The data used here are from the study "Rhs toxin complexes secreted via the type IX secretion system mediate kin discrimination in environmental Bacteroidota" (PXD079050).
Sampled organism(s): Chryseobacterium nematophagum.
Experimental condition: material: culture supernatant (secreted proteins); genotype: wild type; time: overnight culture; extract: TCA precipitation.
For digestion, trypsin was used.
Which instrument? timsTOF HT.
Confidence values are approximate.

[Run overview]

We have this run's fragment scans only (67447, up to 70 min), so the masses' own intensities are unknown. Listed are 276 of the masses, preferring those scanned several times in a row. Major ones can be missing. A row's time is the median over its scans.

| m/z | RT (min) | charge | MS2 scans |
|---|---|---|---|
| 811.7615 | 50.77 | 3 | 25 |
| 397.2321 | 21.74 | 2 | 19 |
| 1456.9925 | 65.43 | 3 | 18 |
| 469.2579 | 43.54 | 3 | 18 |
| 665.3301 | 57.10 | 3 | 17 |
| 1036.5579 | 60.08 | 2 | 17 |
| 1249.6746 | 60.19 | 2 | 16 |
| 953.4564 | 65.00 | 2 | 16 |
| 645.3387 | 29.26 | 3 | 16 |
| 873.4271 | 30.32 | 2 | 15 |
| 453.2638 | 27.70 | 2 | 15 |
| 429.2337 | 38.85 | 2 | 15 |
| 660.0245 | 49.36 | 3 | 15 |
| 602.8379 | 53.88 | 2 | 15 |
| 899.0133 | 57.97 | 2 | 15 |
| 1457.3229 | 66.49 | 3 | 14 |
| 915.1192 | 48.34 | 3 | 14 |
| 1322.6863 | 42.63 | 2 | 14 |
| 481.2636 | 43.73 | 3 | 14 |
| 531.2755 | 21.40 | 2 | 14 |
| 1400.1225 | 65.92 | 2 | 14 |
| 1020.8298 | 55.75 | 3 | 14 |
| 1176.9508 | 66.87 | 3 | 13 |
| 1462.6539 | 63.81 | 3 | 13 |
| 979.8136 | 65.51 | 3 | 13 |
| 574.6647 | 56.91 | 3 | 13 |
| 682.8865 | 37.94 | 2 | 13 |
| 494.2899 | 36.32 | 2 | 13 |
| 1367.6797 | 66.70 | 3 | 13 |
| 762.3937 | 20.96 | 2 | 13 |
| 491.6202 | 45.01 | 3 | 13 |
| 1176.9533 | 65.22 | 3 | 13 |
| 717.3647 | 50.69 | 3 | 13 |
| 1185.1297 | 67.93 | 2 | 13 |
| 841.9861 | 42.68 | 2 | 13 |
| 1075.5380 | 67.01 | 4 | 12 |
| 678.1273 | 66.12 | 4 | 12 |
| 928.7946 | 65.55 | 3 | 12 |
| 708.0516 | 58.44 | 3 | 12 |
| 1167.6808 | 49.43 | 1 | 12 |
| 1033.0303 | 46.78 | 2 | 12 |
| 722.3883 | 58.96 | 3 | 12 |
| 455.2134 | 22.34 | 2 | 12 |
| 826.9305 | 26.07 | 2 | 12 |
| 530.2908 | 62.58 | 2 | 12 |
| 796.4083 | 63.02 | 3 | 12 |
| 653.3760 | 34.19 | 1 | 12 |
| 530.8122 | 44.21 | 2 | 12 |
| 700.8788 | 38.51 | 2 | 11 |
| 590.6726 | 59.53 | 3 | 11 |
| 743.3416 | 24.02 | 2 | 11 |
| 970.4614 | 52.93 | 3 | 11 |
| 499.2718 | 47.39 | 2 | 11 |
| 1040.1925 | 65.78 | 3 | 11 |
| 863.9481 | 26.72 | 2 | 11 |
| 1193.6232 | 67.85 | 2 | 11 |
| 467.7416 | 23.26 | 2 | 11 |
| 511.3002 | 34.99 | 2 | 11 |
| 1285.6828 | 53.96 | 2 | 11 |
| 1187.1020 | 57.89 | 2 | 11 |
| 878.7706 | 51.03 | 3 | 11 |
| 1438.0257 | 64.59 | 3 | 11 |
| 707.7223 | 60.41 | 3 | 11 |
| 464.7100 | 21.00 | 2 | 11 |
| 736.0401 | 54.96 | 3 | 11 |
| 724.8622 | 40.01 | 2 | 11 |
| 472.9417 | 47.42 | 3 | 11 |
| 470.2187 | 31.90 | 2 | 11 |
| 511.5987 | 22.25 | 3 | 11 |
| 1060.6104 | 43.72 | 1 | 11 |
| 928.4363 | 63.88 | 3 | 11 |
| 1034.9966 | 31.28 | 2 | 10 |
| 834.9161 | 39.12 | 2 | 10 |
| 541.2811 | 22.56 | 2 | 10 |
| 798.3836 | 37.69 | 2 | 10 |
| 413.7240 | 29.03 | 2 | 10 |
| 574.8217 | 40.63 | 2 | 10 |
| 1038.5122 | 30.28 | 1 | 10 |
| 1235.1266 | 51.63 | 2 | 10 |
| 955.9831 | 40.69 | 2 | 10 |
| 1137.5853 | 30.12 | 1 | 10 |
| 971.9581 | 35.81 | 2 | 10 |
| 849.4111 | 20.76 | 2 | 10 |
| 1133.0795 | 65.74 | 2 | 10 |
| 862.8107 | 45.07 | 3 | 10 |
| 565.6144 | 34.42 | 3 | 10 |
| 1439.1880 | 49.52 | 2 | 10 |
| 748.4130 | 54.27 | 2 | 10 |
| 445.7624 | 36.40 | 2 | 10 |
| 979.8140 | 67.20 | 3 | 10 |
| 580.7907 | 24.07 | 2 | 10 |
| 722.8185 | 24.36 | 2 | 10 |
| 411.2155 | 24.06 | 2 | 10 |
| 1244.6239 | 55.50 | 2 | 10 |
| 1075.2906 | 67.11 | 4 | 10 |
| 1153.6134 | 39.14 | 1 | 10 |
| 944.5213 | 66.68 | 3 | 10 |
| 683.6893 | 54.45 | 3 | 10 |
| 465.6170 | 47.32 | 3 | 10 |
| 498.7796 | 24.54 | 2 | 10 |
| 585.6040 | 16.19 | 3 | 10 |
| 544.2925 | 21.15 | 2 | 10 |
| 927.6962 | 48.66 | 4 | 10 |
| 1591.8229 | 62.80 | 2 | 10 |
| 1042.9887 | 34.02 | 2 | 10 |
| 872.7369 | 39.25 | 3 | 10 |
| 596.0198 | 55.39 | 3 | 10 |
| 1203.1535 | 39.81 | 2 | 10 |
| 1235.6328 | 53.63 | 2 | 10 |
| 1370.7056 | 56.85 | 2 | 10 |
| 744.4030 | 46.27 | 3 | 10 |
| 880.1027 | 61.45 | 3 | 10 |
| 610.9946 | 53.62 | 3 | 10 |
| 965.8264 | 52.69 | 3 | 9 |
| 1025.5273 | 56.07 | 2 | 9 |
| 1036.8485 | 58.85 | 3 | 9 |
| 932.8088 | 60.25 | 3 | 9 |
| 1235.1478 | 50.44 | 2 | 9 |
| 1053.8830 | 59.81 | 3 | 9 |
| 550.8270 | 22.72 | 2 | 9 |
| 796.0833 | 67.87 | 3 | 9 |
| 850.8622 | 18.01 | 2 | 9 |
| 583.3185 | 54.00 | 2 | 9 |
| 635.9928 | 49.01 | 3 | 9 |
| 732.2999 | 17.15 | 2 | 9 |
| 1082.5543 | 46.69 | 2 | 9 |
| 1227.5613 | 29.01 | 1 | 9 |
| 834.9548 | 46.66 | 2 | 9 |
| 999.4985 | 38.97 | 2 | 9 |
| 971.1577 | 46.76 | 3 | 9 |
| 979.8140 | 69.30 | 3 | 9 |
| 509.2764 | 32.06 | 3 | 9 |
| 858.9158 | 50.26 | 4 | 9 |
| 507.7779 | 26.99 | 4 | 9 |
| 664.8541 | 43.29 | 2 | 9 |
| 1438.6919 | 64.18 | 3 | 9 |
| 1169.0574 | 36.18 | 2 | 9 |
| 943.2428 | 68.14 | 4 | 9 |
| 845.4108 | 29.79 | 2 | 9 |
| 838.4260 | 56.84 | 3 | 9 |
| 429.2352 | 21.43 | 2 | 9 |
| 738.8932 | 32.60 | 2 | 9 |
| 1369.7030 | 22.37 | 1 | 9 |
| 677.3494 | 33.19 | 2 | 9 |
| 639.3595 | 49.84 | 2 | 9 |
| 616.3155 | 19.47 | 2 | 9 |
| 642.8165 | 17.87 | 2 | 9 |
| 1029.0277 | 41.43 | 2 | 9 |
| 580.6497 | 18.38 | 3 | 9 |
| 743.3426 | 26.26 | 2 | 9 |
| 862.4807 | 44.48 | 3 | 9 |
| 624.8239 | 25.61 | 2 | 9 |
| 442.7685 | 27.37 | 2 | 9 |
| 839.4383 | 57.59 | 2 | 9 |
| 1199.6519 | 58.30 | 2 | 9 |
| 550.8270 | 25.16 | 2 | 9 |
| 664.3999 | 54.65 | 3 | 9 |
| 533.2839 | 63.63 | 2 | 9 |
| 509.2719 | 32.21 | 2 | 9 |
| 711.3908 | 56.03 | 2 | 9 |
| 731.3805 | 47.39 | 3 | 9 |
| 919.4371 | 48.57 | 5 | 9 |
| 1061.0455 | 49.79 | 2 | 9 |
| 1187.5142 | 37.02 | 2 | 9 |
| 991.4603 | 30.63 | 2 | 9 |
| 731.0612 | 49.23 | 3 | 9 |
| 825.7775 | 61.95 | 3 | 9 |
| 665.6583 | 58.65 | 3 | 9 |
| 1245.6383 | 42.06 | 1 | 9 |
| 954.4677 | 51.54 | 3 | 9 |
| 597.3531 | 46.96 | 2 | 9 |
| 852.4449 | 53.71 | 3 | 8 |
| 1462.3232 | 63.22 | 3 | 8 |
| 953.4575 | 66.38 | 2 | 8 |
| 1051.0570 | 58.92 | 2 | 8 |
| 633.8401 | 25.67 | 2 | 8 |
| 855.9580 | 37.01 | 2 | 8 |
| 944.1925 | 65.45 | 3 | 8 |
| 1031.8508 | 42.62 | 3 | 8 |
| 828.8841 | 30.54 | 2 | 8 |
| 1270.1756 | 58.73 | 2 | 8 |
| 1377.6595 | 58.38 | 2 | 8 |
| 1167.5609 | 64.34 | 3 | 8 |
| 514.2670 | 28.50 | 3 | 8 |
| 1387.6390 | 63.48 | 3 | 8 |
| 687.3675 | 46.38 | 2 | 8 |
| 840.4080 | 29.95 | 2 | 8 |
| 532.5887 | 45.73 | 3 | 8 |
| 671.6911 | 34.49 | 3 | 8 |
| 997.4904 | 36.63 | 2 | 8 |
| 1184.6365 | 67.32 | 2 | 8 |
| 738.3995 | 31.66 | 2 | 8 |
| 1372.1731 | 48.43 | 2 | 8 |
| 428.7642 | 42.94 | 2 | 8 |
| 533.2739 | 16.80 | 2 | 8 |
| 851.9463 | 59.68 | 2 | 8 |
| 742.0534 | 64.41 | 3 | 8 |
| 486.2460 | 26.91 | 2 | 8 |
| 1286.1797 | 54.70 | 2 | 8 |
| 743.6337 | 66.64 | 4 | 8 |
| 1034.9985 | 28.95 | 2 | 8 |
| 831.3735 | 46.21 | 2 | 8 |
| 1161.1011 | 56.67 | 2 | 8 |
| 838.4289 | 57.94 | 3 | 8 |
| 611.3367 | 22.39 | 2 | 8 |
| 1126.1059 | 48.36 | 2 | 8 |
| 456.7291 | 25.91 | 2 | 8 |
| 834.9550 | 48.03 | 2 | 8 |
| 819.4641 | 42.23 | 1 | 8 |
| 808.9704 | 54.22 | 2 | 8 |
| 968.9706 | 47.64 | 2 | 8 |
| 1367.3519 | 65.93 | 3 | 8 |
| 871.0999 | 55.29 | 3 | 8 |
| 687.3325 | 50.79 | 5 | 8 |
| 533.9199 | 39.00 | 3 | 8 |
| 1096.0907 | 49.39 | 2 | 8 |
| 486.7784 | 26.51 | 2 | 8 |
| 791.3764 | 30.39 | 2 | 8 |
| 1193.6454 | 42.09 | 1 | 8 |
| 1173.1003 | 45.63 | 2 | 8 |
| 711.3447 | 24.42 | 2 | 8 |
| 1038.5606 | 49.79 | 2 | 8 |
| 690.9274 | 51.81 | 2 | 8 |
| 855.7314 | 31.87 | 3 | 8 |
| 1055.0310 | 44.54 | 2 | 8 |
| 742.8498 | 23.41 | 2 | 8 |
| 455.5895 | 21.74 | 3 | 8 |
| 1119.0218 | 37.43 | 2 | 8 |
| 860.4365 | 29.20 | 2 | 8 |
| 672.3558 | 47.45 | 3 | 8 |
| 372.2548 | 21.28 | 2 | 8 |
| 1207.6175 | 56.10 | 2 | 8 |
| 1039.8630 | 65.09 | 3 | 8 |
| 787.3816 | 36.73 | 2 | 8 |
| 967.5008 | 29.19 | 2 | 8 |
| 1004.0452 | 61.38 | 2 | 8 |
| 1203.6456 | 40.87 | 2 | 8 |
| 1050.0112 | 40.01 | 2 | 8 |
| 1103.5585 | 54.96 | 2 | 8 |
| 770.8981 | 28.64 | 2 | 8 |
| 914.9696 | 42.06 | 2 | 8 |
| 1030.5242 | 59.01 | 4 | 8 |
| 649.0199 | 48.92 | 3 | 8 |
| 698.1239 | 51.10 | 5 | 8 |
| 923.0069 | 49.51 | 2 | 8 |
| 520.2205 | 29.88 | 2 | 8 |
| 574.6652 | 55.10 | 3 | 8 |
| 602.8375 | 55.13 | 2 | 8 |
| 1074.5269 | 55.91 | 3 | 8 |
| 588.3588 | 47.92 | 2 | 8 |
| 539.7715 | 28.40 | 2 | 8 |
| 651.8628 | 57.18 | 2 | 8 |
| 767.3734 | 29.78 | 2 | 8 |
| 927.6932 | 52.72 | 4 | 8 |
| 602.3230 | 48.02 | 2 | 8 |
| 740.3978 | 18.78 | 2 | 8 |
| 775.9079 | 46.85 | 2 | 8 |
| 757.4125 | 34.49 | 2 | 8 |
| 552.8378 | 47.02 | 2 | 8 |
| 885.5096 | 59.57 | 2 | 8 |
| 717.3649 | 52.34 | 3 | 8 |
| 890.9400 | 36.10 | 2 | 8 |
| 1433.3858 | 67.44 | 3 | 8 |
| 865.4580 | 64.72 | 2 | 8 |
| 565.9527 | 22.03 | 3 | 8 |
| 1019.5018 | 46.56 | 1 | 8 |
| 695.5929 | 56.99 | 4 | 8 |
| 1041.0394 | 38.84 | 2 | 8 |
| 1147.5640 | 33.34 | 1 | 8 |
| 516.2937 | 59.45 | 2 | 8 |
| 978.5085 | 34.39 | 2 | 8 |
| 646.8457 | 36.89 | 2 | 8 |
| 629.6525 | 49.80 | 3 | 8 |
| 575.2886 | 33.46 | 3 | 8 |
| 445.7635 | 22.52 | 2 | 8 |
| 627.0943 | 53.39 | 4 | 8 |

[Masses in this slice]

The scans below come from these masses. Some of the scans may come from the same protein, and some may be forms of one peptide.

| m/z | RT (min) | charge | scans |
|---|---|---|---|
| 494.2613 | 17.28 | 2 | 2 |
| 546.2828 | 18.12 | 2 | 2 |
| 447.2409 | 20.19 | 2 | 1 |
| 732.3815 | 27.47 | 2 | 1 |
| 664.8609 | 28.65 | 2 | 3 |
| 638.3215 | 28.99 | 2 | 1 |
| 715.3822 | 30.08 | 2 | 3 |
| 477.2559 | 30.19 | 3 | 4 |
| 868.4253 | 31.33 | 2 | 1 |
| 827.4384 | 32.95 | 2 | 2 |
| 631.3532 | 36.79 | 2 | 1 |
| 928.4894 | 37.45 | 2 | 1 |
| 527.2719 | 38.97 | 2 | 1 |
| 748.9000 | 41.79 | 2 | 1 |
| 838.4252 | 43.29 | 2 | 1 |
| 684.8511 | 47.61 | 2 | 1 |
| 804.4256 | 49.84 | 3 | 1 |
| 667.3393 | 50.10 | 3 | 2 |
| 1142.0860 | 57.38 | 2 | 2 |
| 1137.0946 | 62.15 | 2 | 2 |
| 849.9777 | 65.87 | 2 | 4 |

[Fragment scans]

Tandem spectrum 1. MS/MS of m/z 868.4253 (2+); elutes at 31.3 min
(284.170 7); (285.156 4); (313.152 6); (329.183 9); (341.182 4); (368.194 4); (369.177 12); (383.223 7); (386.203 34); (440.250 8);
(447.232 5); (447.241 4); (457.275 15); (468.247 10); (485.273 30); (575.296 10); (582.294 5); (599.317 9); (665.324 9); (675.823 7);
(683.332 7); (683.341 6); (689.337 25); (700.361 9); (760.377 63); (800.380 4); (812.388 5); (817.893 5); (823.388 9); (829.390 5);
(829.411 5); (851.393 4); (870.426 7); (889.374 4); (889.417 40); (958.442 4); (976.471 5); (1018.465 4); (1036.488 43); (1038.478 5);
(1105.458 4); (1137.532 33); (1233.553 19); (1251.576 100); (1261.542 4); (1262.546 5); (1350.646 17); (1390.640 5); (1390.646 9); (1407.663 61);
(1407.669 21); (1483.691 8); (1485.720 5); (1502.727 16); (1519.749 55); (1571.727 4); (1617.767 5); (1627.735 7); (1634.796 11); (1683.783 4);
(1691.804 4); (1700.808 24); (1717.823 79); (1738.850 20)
Peak assignments: 284.170 [y2], 447.232 [y3], 575.296 [y4], 689.337 [y5], 760.377 [y6], 889.417 [y7], 1036.488 [y8], 1137.532 [y9], 1251.576 [y10], 1350.646 [y11], 675.823 [y11²⁺], 1407.663 [y12], 1634.796 [y14], 817.893 [y14²⁺], 329.183 [b3], 386.203 [b4], 485.273 [b5], 599.317 [b6], 700.361 [b7], 976.471 [b9], 1018.465 [y8-H2O], 1233.553 [y10-H2O], 1390.640 [y12-NH3], 1502.727 [y13-H2O], 1617.767 [y14-NH3], 368.194 [b4-H2O], 369.177 [b4-NH3], 468.247 [b5-NH3], 582.294 [b6-NH3], 683.332 [b7-NH3], 829.411 [b8-H2O], 1571.727 [b14-H2O], 457.275 [a5], 285.156 [internal NLG]
Rank 1: TNLGVNTFEANQYHK
Confidence: 0.99
Could also be: none close

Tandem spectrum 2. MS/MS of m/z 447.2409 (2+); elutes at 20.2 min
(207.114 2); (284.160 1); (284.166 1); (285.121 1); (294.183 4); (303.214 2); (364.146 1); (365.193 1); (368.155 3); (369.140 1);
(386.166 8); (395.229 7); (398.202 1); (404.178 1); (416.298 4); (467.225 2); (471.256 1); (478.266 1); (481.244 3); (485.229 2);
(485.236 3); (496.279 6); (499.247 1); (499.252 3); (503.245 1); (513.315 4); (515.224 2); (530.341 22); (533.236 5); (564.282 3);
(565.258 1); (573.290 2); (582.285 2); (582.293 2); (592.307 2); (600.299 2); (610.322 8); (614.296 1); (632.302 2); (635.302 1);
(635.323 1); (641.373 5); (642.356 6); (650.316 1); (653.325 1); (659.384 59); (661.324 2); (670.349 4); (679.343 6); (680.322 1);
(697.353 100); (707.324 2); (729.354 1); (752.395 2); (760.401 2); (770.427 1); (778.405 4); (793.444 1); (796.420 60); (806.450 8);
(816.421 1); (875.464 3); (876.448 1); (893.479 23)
Peak assignments: 303.214 [y2], 416.298 [y3], 530.341 [y4], 659.384 [y5], 806.450 [y6], 364.146 [b3], 513.315 [y4-NH3], 641.373 [y5-H2O], 642.356 [y5-NH3], 207.114 [a2], 893.479 [precursor]
Rank 1: SFENLKR
Confidence: 0.90
Could also be: none close

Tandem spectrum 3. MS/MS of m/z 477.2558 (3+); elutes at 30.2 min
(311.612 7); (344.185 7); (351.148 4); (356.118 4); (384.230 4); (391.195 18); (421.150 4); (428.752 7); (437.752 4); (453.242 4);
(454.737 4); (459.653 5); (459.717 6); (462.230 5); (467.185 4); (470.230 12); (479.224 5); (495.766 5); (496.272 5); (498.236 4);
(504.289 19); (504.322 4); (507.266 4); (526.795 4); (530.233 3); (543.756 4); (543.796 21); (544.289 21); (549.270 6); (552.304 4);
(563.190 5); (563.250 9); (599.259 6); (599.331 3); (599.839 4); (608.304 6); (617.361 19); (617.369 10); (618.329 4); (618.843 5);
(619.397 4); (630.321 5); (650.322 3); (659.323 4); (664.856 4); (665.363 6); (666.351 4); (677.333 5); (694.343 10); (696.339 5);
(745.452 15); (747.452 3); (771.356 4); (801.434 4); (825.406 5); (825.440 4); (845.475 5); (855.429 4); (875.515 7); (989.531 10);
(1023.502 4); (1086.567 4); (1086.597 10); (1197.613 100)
Peak assignments: 391.195 [y3], 617.361 [y5], 745.452 [y6], 437.752 [y7²⁺], 989.531 [y8], 1086.567 [y9], 543.796 [y9²⁺], 608.304 [y10²⁺], 664.856 [y11²⁺], 344.185 [b3], 428.752 [y7-H2O²⁺], 1197.613 [y10-H2O], 454.737 [b8-H2O²⁺]
Rank 1: TIEPDEKIITDR
Confidence: 0.99
Could also be: none close

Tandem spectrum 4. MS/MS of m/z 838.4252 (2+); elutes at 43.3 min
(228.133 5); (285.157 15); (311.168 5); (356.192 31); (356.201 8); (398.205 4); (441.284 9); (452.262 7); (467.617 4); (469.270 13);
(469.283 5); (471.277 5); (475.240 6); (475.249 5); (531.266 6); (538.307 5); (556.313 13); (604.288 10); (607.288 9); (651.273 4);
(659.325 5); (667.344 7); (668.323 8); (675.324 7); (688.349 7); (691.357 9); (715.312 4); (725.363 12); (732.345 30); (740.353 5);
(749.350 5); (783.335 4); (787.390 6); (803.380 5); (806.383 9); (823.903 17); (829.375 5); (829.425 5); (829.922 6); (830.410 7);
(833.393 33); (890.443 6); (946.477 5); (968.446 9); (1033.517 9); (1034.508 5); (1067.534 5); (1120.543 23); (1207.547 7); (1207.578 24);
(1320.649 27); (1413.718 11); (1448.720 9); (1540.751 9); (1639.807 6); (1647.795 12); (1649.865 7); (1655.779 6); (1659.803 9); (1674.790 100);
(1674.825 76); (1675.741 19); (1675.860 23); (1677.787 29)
Peak assignments: 475.240 [y3], 604.288 [y4], 675.324 [y5], 732.345 [y6], 833.393 [y7], 946.477 [y8], 1033.517 [y9], 1120.543 [y10], 1207.578 [y11], 1320.649 [y12], 1448.720 [y14], 228.133 [b2], 285.157 [b3], 356.192 [b4], 469.283 [b5], 556.313 [b6], 715.312 [y6-NH3], 538.307 [b6-H2O], 441.284 [a5], 829.425 [precursor-H2O²⁺], 829.922 [precursor-NH3²⁺]
Rank 1: NLGAISSSITGAEWNR
Confidence: 0.99
Could also be: none close

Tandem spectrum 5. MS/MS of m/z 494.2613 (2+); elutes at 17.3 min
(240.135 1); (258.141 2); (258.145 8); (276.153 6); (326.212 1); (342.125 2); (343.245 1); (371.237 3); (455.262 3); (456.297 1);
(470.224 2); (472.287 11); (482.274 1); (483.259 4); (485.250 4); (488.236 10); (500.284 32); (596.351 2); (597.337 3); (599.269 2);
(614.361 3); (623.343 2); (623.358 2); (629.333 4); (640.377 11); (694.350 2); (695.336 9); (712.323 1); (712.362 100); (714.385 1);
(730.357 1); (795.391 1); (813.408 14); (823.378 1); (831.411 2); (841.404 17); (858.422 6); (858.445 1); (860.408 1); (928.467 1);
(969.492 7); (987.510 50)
Peak assignments: 276.153 [y2], 488.236 [y4], 730.357 [y6], 831.411 [y7], 371.237 [b3], 500.284 [b4], 597.337 [b5], 712.362 [b6], 841.404 [b7], 258.145 [y2-H2O], 470.224 [y4-H2O], 599.269 [y5-H2O], 813.408 [y7-H2O], 482.274 [b4-H2O], 483.259 [b4-NH3], 694.350 [b6-H2O], 695.336 [b6-NH3], 343.245 [a3], 472.287 [a4], 485.250 [precursor-H2O²⁺], 987.510 [precursor]
Rank 1: RTIEPDEK
Confidence: 0.99
Could also be: none close

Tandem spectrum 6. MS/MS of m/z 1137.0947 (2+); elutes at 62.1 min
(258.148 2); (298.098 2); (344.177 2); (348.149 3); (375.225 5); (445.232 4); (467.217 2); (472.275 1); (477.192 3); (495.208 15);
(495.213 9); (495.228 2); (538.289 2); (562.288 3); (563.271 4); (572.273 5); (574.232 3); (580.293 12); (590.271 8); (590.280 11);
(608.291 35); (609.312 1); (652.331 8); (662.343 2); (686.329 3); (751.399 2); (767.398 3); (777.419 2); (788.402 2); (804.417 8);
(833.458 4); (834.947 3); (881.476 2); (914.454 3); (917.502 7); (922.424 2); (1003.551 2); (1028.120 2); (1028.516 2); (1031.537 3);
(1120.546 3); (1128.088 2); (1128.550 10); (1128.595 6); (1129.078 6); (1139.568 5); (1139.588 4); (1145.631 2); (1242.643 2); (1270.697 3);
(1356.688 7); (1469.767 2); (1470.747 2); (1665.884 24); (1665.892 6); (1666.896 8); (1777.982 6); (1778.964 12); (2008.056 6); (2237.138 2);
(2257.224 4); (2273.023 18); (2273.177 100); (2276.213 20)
Peak assignments: 375.225 [y3], 538.289 [y4], 652.331 [y5], 751.399 [y6], 914.454 [y7], 1028.516 [y8], 1242.643 [y10], 1356.688 [y11], 1469.767 [y12], 1665.884 [y14], 833.458 [y14²⁺], 1778.964 [y15], 495.208 [b4], 608.291 [b5], 804.417 [b7], 917.502 [b8], 1031.537 [b9], 258.148 [y2-H2O], 881.476 [y15-NH3²⁺], 348.149 [b3-H2O], 477.192 [b4-H2O], 590.280 [b5-H2O], 467.217 [a4], 1003.551 [a9], 1128.088 [precursor-H2O²⁺], 1128.595 [precursor-NH3²⁺], 2273.177 [precursor], 445.232 [internal TTEL], 1666.896 [y14 M+1]
Rank 1: YTTELPVLNITNYVNYVEK
Confidence: 0.99
Could also be: none close

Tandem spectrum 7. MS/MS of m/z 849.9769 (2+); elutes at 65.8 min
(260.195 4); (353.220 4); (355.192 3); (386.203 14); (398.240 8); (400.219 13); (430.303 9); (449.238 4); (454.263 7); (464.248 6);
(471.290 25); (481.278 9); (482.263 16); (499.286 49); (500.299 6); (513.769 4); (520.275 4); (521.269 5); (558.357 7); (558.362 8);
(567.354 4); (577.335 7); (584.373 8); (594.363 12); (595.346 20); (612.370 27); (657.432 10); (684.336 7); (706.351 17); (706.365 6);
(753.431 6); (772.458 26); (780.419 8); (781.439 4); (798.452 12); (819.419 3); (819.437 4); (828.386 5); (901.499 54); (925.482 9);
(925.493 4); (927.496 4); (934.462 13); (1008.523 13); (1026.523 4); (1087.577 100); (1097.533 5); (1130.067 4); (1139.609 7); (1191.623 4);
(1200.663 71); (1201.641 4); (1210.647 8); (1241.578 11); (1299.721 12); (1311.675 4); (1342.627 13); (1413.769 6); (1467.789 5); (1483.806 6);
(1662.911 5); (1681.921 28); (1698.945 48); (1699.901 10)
Peak assignments: 260.195 [y2], 430.303 [y4], 558.362 [y5], 657.432 [y6], 772.458 [y7], 901.499 [y8], 1087.577 [y9], 1200.663 [y10], 1299.721 [y11], 1413.769 [y12], 400.219 [b4], 499.286 [b5], 612.370 [b6], 798.452 [b7], 927.496 [b8], 1467.789 [y13-NH3], 481.278 [b5-H2O], 482.263 [b5-NH3], 594.363 [b6-H2O], 595.346 [b6-NH3], 471.290 [a5], 584.373 [a6], 1698.945 [precursor], 386.203 [internal TANV], 398.240 [internal ANVL]
Rank 1: LTANVLWEDVQGLIK
Confidence: 0.99
Could also be: none close

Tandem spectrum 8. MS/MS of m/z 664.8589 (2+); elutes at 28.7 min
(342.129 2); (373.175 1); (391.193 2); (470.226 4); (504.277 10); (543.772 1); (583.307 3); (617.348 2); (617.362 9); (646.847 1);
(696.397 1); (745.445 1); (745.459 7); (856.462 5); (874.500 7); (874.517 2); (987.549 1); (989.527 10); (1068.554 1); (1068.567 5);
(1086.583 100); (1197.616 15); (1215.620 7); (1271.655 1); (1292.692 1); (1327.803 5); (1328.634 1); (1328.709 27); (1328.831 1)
Compared with scan 3, the neutral mass is about 101.04 Da lighter. Recurring here: that scan's y3, y5, y6, y8 and y9.
Peak assignments: 391.193 [y3], 504.277 [y4], 617.362 [y5], 745.459 [y6], 874.500 [y7], 989.527 [y8], 1086.583 [y9], 1215.620 [y10], 1068.567 [y9-H2O], 1197.616 [y10-H2O], 1328.709 [precursor], 342.129 [internal EPD], 373.175 [internal DEK], 470.226 [internal PDEK], 583.307 [internal PDEKI], 696.397 [internal PDEKII]
Rank 1: IEPDEKIITDR
Confidence: 0.99
Could also be: none close

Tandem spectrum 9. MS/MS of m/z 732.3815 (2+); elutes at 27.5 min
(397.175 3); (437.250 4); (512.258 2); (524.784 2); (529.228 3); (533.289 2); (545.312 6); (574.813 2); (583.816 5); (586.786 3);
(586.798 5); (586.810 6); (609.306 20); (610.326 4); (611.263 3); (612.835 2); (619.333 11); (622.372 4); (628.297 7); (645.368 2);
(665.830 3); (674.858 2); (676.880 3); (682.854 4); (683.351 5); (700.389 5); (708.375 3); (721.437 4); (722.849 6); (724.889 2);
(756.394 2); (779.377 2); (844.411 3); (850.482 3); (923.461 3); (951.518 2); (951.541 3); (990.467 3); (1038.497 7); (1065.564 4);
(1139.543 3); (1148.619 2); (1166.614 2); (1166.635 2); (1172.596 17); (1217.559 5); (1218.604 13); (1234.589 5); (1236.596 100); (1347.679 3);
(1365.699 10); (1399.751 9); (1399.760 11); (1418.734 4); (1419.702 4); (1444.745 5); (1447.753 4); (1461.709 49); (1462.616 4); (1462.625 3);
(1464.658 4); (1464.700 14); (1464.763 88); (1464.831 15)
Peak assignments: 512.258 [y4], 609.306 [y5], 708.375 [y6], 923.461 [y8], 1038.497 [y9], 1139.543 [y10], 1236.596 [y11], 682.854 [y12²⁺], 756.394 [b7], 545.312 [y5-CH4SO], 1172.596 [y11-CH4SO], 1218.604 [y11-H2O], 1347.679 [y12-NH3], 700.389 [precursor-CH4SO²⁺], 529.228 [internal PTDTN], 628.297 [internal PTDTNV], 683.351 [y12²⁺ M+1]
Rank 1: VKPTDTNVPAFM(ox)K
Confidence: 0.99
Could also be: none close

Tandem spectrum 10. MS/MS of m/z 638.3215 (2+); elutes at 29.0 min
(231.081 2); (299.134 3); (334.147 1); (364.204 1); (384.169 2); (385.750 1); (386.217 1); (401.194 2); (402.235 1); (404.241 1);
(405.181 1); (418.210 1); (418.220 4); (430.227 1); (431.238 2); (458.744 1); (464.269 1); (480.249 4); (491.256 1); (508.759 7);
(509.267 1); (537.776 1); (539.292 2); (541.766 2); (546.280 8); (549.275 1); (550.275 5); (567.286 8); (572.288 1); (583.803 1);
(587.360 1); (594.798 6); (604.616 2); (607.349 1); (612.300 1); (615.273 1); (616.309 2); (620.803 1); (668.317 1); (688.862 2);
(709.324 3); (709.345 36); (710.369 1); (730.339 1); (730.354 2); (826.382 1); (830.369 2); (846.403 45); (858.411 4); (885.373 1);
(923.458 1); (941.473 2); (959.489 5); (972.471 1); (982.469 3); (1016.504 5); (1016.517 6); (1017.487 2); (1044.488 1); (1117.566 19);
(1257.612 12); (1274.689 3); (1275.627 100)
Peak assignments: 418.220 [y3], 546.280 [y4], 709.345 [y5], 846.403 [y6], 959.489 [y7], 480.249 [y7²⁺], 1016.504 [y8], 508.759 [y8²⁺], 1117.566 [y9], 594.798 [y10²⁺], 430.227 [b5], 567.286 [b6], 730.354 [b7], 858.411 [b8], 1044.488 [b9], 401.194 [y3-NH3], 550.275 [y9-H2O²⁺], 299.134 [b4-H2O], 549.275 [b6-H2O], 402.235 [a5], 539.292 [a6], 1275.627 [precursor], 615.273 [internal HYQW]
Rank 1: SATGLHYQWGR
Confidence: 0.99
Could also be: none close

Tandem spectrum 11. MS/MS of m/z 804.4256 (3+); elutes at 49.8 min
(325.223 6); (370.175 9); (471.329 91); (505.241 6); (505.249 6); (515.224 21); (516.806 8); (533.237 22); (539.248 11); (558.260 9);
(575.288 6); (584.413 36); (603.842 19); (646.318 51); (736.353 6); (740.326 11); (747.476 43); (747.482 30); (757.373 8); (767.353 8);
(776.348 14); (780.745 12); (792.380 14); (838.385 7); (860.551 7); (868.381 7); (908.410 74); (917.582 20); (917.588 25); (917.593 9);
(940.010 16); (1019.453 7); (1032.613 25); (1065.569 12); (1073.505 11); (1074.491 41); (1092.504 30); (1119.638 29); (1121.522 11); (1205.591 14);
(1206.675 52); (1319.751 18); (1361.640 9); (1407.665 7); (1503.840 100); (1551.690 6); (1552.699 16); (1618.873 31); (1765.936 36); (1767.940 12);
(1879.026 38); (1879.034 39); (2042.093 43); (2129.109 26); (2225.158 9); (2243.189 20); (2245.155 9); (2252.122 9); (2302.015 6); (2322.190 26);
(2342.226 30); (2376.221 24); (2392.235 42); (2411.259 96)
Peak assignments: 471.329 [y4], 584.413 [y5], 747.476 [y6], 860.551 [y7], 917.582 [y8], 1032.613 [y9], 516.806 [y9²⁺], 1119.638 [y10], 1206.675 [y11], 603.842 [y11²⁺], 1319.751 [y12], 1503.840 [y14], 1618.873 [y15], 1765.936 [y16], 1879.026 [y17], 940.010 [y17²⁺], 2042.093 [y18], 2129.109 [y19], 2243.189 [y20], 780.745 [y21³⁺], 370.175 [b4], 533.237 [b5], 646.318 [b6], 908.410 [b8], 1092.504 [b10], 1205.591 [b11], 1551.690 [b15], 2225.158 [y20-H2O], 2322.190 [y21-H2O], 515.224 [b5-H2O], 776.348 [b7-NH3], 1074.491 [b10-H2O], 1361.640 [b13-H2O], 505.241 [a5], 2411.259 [precursor], 325.223 [internal PVK], 539.248 [internal YIFD]
Rank 1: APNSYIFDPSLSSDGLYIPVKK
Confidence: 0.95
Could also be: none close

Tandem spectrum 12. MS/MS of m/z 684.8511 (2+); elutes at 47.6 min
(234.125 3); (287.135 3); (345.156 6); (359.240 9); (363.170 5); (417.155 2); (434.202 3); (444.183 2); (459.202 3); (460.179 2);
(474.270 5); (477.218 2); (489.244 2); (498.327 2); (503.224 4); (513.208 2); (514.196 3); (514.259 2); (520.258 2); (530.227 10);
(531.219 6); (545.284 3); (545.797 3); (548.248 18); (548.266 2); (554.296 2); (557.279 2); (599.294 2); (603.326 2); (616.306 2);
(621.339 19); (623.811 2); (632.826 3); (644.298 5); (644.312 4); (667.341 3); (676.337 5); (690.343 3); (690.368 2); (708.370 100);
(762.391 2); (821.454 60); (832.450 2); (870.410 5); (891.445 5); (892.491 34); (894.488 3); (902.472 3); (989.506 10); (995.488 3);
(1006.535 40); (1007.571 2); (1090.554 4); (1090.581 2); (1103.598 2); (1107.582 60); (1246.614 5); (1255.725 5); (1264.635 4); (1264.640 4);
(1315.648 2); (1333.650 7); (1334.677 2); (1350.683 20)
Peak assignments: 359.240 [y3], 474.270 [y4], 621.339 [y5], 708.370 [y6], 821.454 [y7], 892.491 [y8], 1006.535 [y9], 1107.582 [y10], 554.296 [y10²⁺], 363.170 [b3], 548.248 [b5], 603.326 [y5-H2O], 989.506 [y9-NH3], 1090.554 [y10-NH3], 545.284 [y10-H2O²⁺], 345.156 [b3-H2O], 459.202 [b4-H2O], 531.219 [b5-NH3], 234.125 [a2], 676.337 [precursor-NH3²⁺], 287.135 [internal TNA], 434.202 [internal FTNA]
Rank 1: NFTNAISFDALR
Confidence: 0.99
Could also be: none close

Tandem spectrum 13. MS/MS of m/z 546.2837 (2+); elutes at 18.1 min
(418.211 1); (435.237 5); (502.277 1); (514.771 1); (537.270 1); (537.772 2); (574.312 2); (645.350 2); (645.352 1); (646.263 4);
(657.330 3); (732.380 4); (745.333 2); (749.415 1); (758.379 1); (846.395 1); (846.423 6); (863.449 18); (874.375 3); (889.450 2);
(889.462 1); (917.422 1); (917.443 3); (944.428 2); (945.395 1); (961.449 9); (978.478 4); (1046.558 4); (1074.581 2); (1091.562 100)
Peak assignments: 435.237 [y3], 749.415 [y6], 863.449 [y7], 978.478 [y8], 657.330 [b6], 917.443 [b8], 418.211 [y3-NH3], 574.312 [y4-NH3], 645.350 [y5-NH3], 732.380 [y6-NH3], 846.423 [y7-NH3], 961.449 [y8-NH3], 889.450 [a8], 537.270 [precursor-H2O²⁺], 537.772 [precursor-NH3²⁺], 1091.562 [precursor]
Rank 1: IDNSARPYR
Confidence: 0.99
Could also be: none close

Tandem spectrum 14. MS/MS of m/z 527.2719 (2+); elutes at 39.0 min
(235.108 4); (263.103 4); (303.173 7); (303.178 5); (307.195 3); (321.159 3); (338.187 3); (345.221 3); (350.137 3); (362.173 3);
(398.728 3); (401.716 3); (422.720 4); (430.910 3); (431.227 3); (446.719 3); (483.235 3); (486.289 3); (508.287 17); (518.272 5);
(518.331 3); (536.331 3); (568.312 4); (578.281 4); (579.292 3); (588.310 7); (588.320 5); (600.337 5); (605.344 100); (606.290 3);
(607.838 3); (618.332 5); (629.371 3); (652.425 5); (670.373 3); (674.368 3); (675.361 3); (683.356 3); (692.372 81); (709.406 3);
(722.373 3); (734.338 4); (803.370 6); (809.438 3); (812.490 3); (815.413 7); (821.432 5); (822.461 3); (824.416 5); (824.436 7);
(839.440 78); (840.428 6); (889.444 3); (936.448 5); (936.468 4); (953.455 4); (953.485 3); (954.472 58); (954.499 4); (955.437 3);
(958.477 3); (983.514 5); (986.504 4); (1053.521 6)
Peak assignments: 345.221 [y3], 508.287 [y4], 605.344 [y5], 303.173 [y5²⁺], 692.372 [y6], 839.440 [y7], 954.472 [y8], 362.173 [b3], 588.310 [y5-NH3], 674.368 [y6-H2O], 821.432 [y7-H2O], 936.448 [y8-H2O], 518.272 [precursor-H2O²⁺], 235.108 [internal FS], 263.103 [internal DF], 350.137 [internal DFS], 431.227 [internal PYGL]
Rank 1: VDFSPYGLR
Confidence: 0.99
Could also be: none close

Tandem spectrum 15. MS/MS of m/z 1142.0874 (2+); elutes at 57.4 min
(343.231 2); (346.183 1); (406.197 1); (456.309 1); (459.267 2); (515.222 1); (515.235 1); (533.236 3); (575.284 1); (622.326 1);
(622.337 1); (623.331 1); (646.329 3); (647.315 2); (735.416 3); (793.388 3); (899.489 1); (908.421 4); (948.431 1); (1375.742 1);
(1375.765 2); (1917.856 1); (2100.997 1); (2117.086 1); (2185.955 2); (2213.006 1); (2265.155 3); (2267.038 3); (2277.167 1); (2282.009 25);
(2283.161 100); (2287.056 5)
Compared with scan 11, this peptide measures about 128.09 Da lighter. The peaks in common include that scan's b5, b6 and b8. Shifted by that mass: that scan's y4 to 343.231 (y3 here), y5 to 456.309 (y4 here), y14 to 1375.742 (y13 here).
Peak assignments: 343.231 [y3], 456.309 [y4], 1375.742 [y13], 533.236 [b5], 646.329 [b6], 793.388 [b7], 908.421 [b8], 515.222 [b5-H2O], 2283.161 [precursor]
Rank 1: APNSYIFDPSLSSDGLYIPVK
Confidence: 0.90
Could also be: none close

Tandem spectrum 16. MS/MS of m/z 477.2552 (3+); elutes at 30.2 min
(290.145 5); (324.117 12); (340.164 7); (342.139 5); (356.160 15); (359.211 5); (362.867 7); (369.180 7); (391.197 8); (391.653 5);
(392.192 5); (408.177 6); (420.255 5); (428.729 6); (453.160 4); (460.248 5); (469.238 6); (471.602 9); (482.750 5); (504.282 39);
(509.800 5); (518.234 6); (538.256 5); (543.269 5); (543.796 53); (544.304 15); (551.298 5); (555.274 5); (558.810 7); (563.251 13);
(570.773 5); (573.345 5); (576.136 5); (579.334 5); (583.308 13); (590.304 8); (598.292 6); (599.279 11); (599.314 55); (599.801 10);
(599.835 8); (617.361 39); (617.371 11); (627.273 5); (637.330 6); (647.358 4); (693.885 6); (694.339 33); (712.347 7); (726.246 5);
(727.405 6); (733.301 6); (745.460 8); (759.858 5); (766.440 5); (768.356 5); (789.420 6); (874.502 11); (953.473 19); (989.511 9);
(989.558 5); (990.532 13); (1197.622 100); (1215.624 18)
Same precursor as scan 3 and at about the same time. Shared peaks include that scan's y3, y5, y6, y8 and y9²⁺.
Peak assignments: 290.145 [y2], 391.197 [y3], 504.282 [y4], 617.361 [y5], 745.460 [y6], 874.502 [y7], 989.511 [y8], 543.796 [y9²⁺], 362.867 [y9³⁺], 1215.624 [y10], 1197.622 [y10-H2O], 599.314 [y10-H2O²⁺], 599.801 [y10-NH3²⁺], 538.256 [b5-H2O], 583.308 [internal PDEKI]
Rank 1: TIEPDEKIITDR
Confidence: 0.99
Could also be: none close

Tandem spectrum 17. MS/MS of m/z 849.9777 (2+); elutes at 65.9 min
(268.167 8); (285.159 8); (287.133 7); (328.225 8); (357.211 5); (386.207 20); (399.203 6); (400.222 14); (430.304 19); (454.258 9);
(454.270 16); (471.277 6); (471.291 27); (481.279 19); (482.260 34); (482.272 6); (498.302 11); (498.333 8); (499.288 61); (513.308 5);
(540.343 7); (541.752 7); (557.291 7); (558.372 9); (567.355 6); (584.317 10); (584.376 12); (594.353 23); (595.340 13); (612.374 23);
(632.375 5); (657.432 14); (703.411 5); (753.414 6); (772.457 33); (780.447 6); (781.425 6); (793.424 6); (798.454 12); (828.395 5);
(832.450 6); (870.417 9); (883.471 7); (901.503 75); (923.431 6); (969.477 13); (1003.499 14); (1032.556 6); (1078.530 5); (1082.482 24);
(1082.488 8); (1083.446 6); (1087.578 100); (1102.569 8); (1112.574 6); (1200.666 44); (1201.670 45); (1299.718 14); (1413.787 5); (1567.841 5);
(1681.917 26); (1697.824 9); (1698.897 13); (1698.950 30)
Same precursor as scan 7 and at about the same time. Recurring here: scan 7's y5, y6, y7, y8, y9, y10, y11 and y12.
Peak assignments: 430.304 [y4], 558.372 [y5], 657.432 [y6], 772.457 [y7], 901.503 [y8], 1087.578 [y9], 1200.666 [y10], 1299.718 [y11], 1413.787 [y12], 793.424 [y14²⁺], 400.222 [b4], 499.288 [b5], 612.374 [b6], 798.454 [b7], 1567.841 [y14-H2O], 268.167 [b3-H2O], 481.279 [b5-H2O], 482.260 [b5-NH3], 594.353 [b6-H2O], 595.340 [b6-NH3], 780.447 [b7-H2O], 781.425 [b7-NH3], 471.291 [a5], 584.376 [a6], 1698.950 [precursor], 285.159 [internal ANV], 386.207 [internal TANV], 1201.670 [y10 M+1]
Rank 1: LTANVLWEDVQGLIK
Confidence: 0.99
Could also be: none close

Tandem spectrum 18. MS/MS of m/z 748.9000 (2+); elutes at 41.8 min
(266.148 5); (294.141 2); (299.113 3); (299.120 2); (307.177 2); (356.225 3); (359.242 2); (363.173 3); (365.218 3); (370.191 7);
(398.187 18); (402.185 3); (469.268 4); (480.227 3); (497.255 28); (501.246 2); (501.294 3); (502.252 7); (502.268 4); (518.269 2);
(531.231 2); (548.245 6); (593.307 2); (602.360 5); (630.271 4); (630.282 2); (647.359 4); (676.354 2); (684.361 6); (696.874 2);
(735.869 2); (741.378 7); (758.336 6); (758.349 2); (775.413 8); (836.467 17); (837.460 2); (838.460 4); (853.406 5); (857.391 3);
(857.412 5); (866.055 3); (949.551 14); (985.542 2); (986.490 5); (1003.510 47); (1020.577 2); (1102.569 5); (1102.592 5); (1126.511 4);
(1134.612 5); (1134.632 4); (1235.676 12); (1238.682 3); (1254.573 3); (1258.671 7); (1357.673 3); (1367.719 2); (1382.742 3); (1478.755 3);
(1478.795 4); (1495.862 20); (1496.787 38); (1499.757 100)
Relative to scan 12, the neutral mass is about 128.10 Da heavier. Recurring here: scan 12's b3 and b5. Moved by the same mass: that scan's y4 to 602.360 (y5 here), y6 to 836.467 (y7 here), y7 to 949.551 (y8 here), y8 to 1020.577 (y9 here), y9 to 1134.632 (y10 here).
Peak assignments: 602.360 [y5], 836.467 [y7], 949.551 [y8], 1020.577 [y9], 1134.632 [y10], 1235.676 [y11], 1382.742 [y12], 363.173 [b3], 548.245 [b5], 1496.787 [precursor]
Rank 1: NFTNAISFDALRK
Confidence: 0.90
Could also be: none close

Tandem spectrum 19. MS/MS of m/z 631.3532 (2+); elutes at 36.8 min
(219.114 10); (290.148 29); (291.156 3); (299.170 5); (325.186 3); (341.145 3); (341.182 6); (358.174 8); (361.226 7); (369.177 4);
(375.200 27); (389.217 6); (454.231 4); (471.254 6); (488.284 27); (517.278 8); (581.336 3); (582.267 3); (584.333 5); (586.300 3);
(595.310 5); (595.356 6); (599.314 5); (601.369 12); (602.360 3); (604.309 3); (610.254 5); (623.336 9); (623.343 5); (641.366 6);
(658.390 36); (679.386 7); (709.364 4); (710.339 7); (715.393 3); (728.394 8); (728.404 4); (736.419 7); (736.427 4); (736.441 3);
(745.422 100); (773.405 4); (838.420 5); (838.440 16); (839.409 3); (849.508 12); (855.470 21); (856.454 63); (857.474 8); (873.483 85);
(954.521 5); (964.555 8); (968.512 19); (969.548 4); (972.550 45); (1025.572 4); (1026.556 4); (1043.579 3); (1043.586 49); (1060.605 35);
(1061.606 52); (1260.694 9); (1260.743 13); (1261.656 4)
Peak assignments: 375.200 [y3], 488.284 [y4], 601.369 [y5], 658.390 [y6], 745.422 [y7], 873.483 [y8], 972.550 [y9], 1043.586 [y10], 219.114 [b2], 290.148 [b3], 389.217 [b4], 517.278 [b5], 604.309 [b6], 358.174 [y3-NH3], 471.254 [y4-NH3], 641.366 [y6-NH3], 728.394 [y7-NH3], 855.470 [y8-H2O], 856.454 [y8-NH3], 1025.572 [y10-H2O], 1026.556 [y10-NH3], 586.300 [b6-H2O], 361.226 [a4], 299.170 [internal AVQ]
Rank 1: AFAVQSGLLNNK
Confidence: 0.99
Could also be: none close
Probable co-eluting peptide: AKPNLIFESIK (2+, m/z 630.38): 623.343 [y5], 736.427 [y6], 849.508 [y7], 1060.605 [y9]

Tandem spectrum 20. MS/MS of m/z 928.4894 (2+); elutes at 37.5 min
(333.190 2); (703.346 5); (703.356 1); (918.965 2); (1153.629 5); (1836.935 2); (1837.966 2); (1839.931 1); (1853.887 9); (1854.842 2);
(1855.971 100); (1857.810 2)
Peak assignments: 333.190 [y2], 703.346 [y6], 1153.629 [b10], 1855.971 [precursor]
Rank 1: IRNNNVIESIPASDWK
Confidence: 0.60
Could also be: none close

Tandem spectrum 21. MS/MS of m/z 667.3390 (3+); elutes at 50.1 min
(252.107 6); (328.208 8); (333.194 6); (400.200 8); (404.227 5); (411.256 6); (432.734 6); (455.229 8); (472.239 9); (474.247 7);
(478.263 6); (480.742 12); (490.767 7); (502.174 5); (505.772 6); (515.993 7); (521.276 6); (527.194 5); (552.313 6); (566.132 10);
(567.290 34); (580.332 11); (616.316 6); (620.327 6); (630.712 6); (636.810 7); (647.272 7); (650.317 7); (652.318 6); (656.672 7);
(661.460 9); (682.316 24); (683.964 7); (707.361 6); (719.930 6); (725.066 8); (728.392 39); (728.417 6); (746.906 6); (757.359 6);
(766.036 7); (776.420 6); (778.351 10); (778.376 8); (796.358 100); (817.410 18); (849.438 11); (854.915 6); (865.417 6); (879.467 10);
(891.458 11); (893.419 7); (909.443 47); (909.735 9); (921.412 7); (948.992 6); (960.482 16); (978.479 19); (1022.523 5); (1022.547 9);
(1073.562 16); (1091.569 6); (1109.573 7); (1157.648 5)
Peak assignments: 333.194 [y3], 404.227 [y4], 567.290 [y5], 682.316 [y6], 796.358 [y7], 909.443 [y8], 455.229 [y8²⁺], 1022.523 [y9], 1109.573 [y10], 636.810 [y11²⁺], 728.392 [b7], 891.458 [b8], 978.479 [b9], 1091.569 [b10], 778.351 [y7-H2O], 960.482 [b9-H2O], 480.742 [b9-H2O²⁺], 1073.562 [b10-H2O]
Rank 1: DKNVGTLYSIINDYAGTR
Confidence: 0.99
Could also be: none close

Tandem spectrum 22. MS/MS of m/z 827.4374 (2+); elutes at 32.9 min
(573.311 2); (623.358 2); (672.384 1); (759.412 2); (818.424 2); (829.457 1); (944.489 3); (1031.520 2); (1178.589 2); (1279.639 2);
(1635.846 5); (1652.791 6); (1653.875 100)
Peak assignments: 573.311 [y5], 672.384 [y6], 759.412 [y7], 944.489 [y9], 1031.520 [y10], 1178.589 [y11], 1279.639 [y12], 623.358 [b5], 818.424 [precursor-H2O²⁺], 1653.875 [precursor]
Rank 1: KFVTFSNASVGNNIR
Confidence: 0.90
Could also be: none close

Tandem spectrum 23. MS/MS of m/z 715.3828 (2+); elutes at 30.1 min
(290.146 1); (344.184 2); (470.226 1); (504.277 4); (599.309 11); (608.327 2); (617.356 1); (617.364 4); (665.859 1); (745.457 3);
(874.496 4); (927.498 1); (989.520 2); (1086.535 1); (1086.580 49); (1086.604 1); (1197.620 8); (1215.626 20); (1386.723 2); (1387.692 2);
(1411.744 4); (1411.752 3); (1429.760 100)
Same neutral mass as scan 3, at another charge and at about the same time. Shared peaks include that scan's b3, y5, y6, y8 and y9.
Peak assignments: 290.146 [y2], 504.277 [y4], 617.364 [y5], 745.457 [y6], 874.496 [y7], 989.520 [y8], 1086.580 [y9], 1215.626 [y10], 344.184 [b3], 1197.620 [y10-H2O], 599.309 [y10-H2O²⁺], 1429.760 [precursor], 470.226 [internal PDEK]
Rank 1: TIEPDEKIITDR
Confidence: 0.99
Could also be: none close

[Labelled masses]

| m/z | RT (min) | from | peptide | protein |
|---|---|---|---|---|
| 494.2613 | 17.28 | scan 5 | RTIEPDEK | T9SS C-terminal target domain-containing protein (A0A3M7LE75) |
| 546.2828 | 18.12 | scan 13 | IDNSARPYR | T9SS C-terminal target domain-containing protein (A0A3M7LE75) |
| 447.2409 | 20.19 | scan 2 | SFENLKR | T9SS C-terminal target domain-containing protein (A0A3M7LE75) |
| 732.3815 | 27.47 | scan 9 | VKPTDTNVPAFM(ox)K | T9SS C-terminal target domain-containing protein (A0A3M7LE75) |
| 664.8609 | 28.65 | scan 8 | IEPDEKIITDR | T9SS C-terminal target domain-containing protein (A0A3M7LE75) |
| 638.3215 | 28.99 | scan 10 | SATGLHYQWGR | T9SS C-terminal target domain-containing protein (A0A3M7LE75) |
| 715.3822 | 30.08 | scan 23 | TIEPDEKIITDR | T9SS C-terminal target domain-containing protein (A0A3M7LE75) |
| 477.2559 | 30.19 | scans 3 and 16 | TIEPDEKIITDR | T9SS C-terminal target domain-containing protein (A0A3M7LE75) |
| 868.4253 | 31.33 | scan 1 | TNLGVNTFEANQYHK | T9SS C-terminal target domain-containing protein (A0A3M7LE75) |
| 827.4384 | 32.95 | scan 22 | KFVTFSNASVGNNIR | T9SS C-terminal target domain-containing protein (A0A3M7LE75) |
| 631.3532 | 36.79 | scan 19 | AFAVQSGLLNNK | T9SS C-terminal target domain-containing protein (A0A3M7LE75) |
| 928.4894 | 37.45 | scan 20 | IRNNNVIESIPASDWK (uncertain) | T9SS C-terminal target domain-containing protein (A0A3M7LE75), if the peptide is right |
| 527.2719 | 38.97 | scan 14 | VDFSPYGLR | T9SS C-terminal target domain-containing protein (A0A3M7LE75) |
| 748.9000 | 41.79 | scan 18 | NFTNAISFDALRK | T9SS C-terminal target domain-containing protein (A0A3M7LE75) |
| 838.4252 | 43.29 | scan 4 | NLGAISSSITGAEWNR | T9SS C-terminal target domain-containing protein (A0A3M7LE75) |
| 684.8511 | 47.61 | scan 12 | NFTNAISFDALR | T9SS C-terminal target domain-containing protein (A0A3M7LE75) |
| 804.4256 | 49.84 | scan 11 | APNSYIFDPSLSSDGLYIPVKK | T9SS C-terminal target domain-containing protein (A0A3M7LE75) |
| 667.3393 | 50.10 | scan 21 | DKNVGTLYSIINDYAGTR | T9SS C-terminal target domain-containing protein (A0A3M7LE75) |
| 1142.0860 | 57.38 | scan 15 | APNSYIFDPSLSSDGLYIPVK | T9SS C-terminal target domain-containing protein (A0A3M7LE75) |
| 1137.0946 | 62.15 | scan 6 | YTTELPVLNITNYVNYVEK | T9SS C-terminal target domain-containing protein (A0A3M7LE75) |
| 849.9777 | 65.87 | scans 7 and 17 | LTANVLWEDVQGLIK | T9SS C-terminal target domain-containing protein (A0A3M7LE75) |

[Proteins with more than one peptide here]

- Scans 1, 2, 3, 4, 5, 6, 7, 8, 9, 10, 11, 12, 13, 14, 15, 16, 17, 18, 19, 21, 22 and 23: 19 peptides of T9SS C-terminal target domain-containing protein (D1632_00665, A0A3M7LE75). These scans cover residues 84-105, 126-140, 200-206, 227-242, 283-309, 374-382, 415-451, 610-621, 709-727, 766-776, 936-953 and 1083-1095 of its 1164 residues. Scan 20 may belong here too.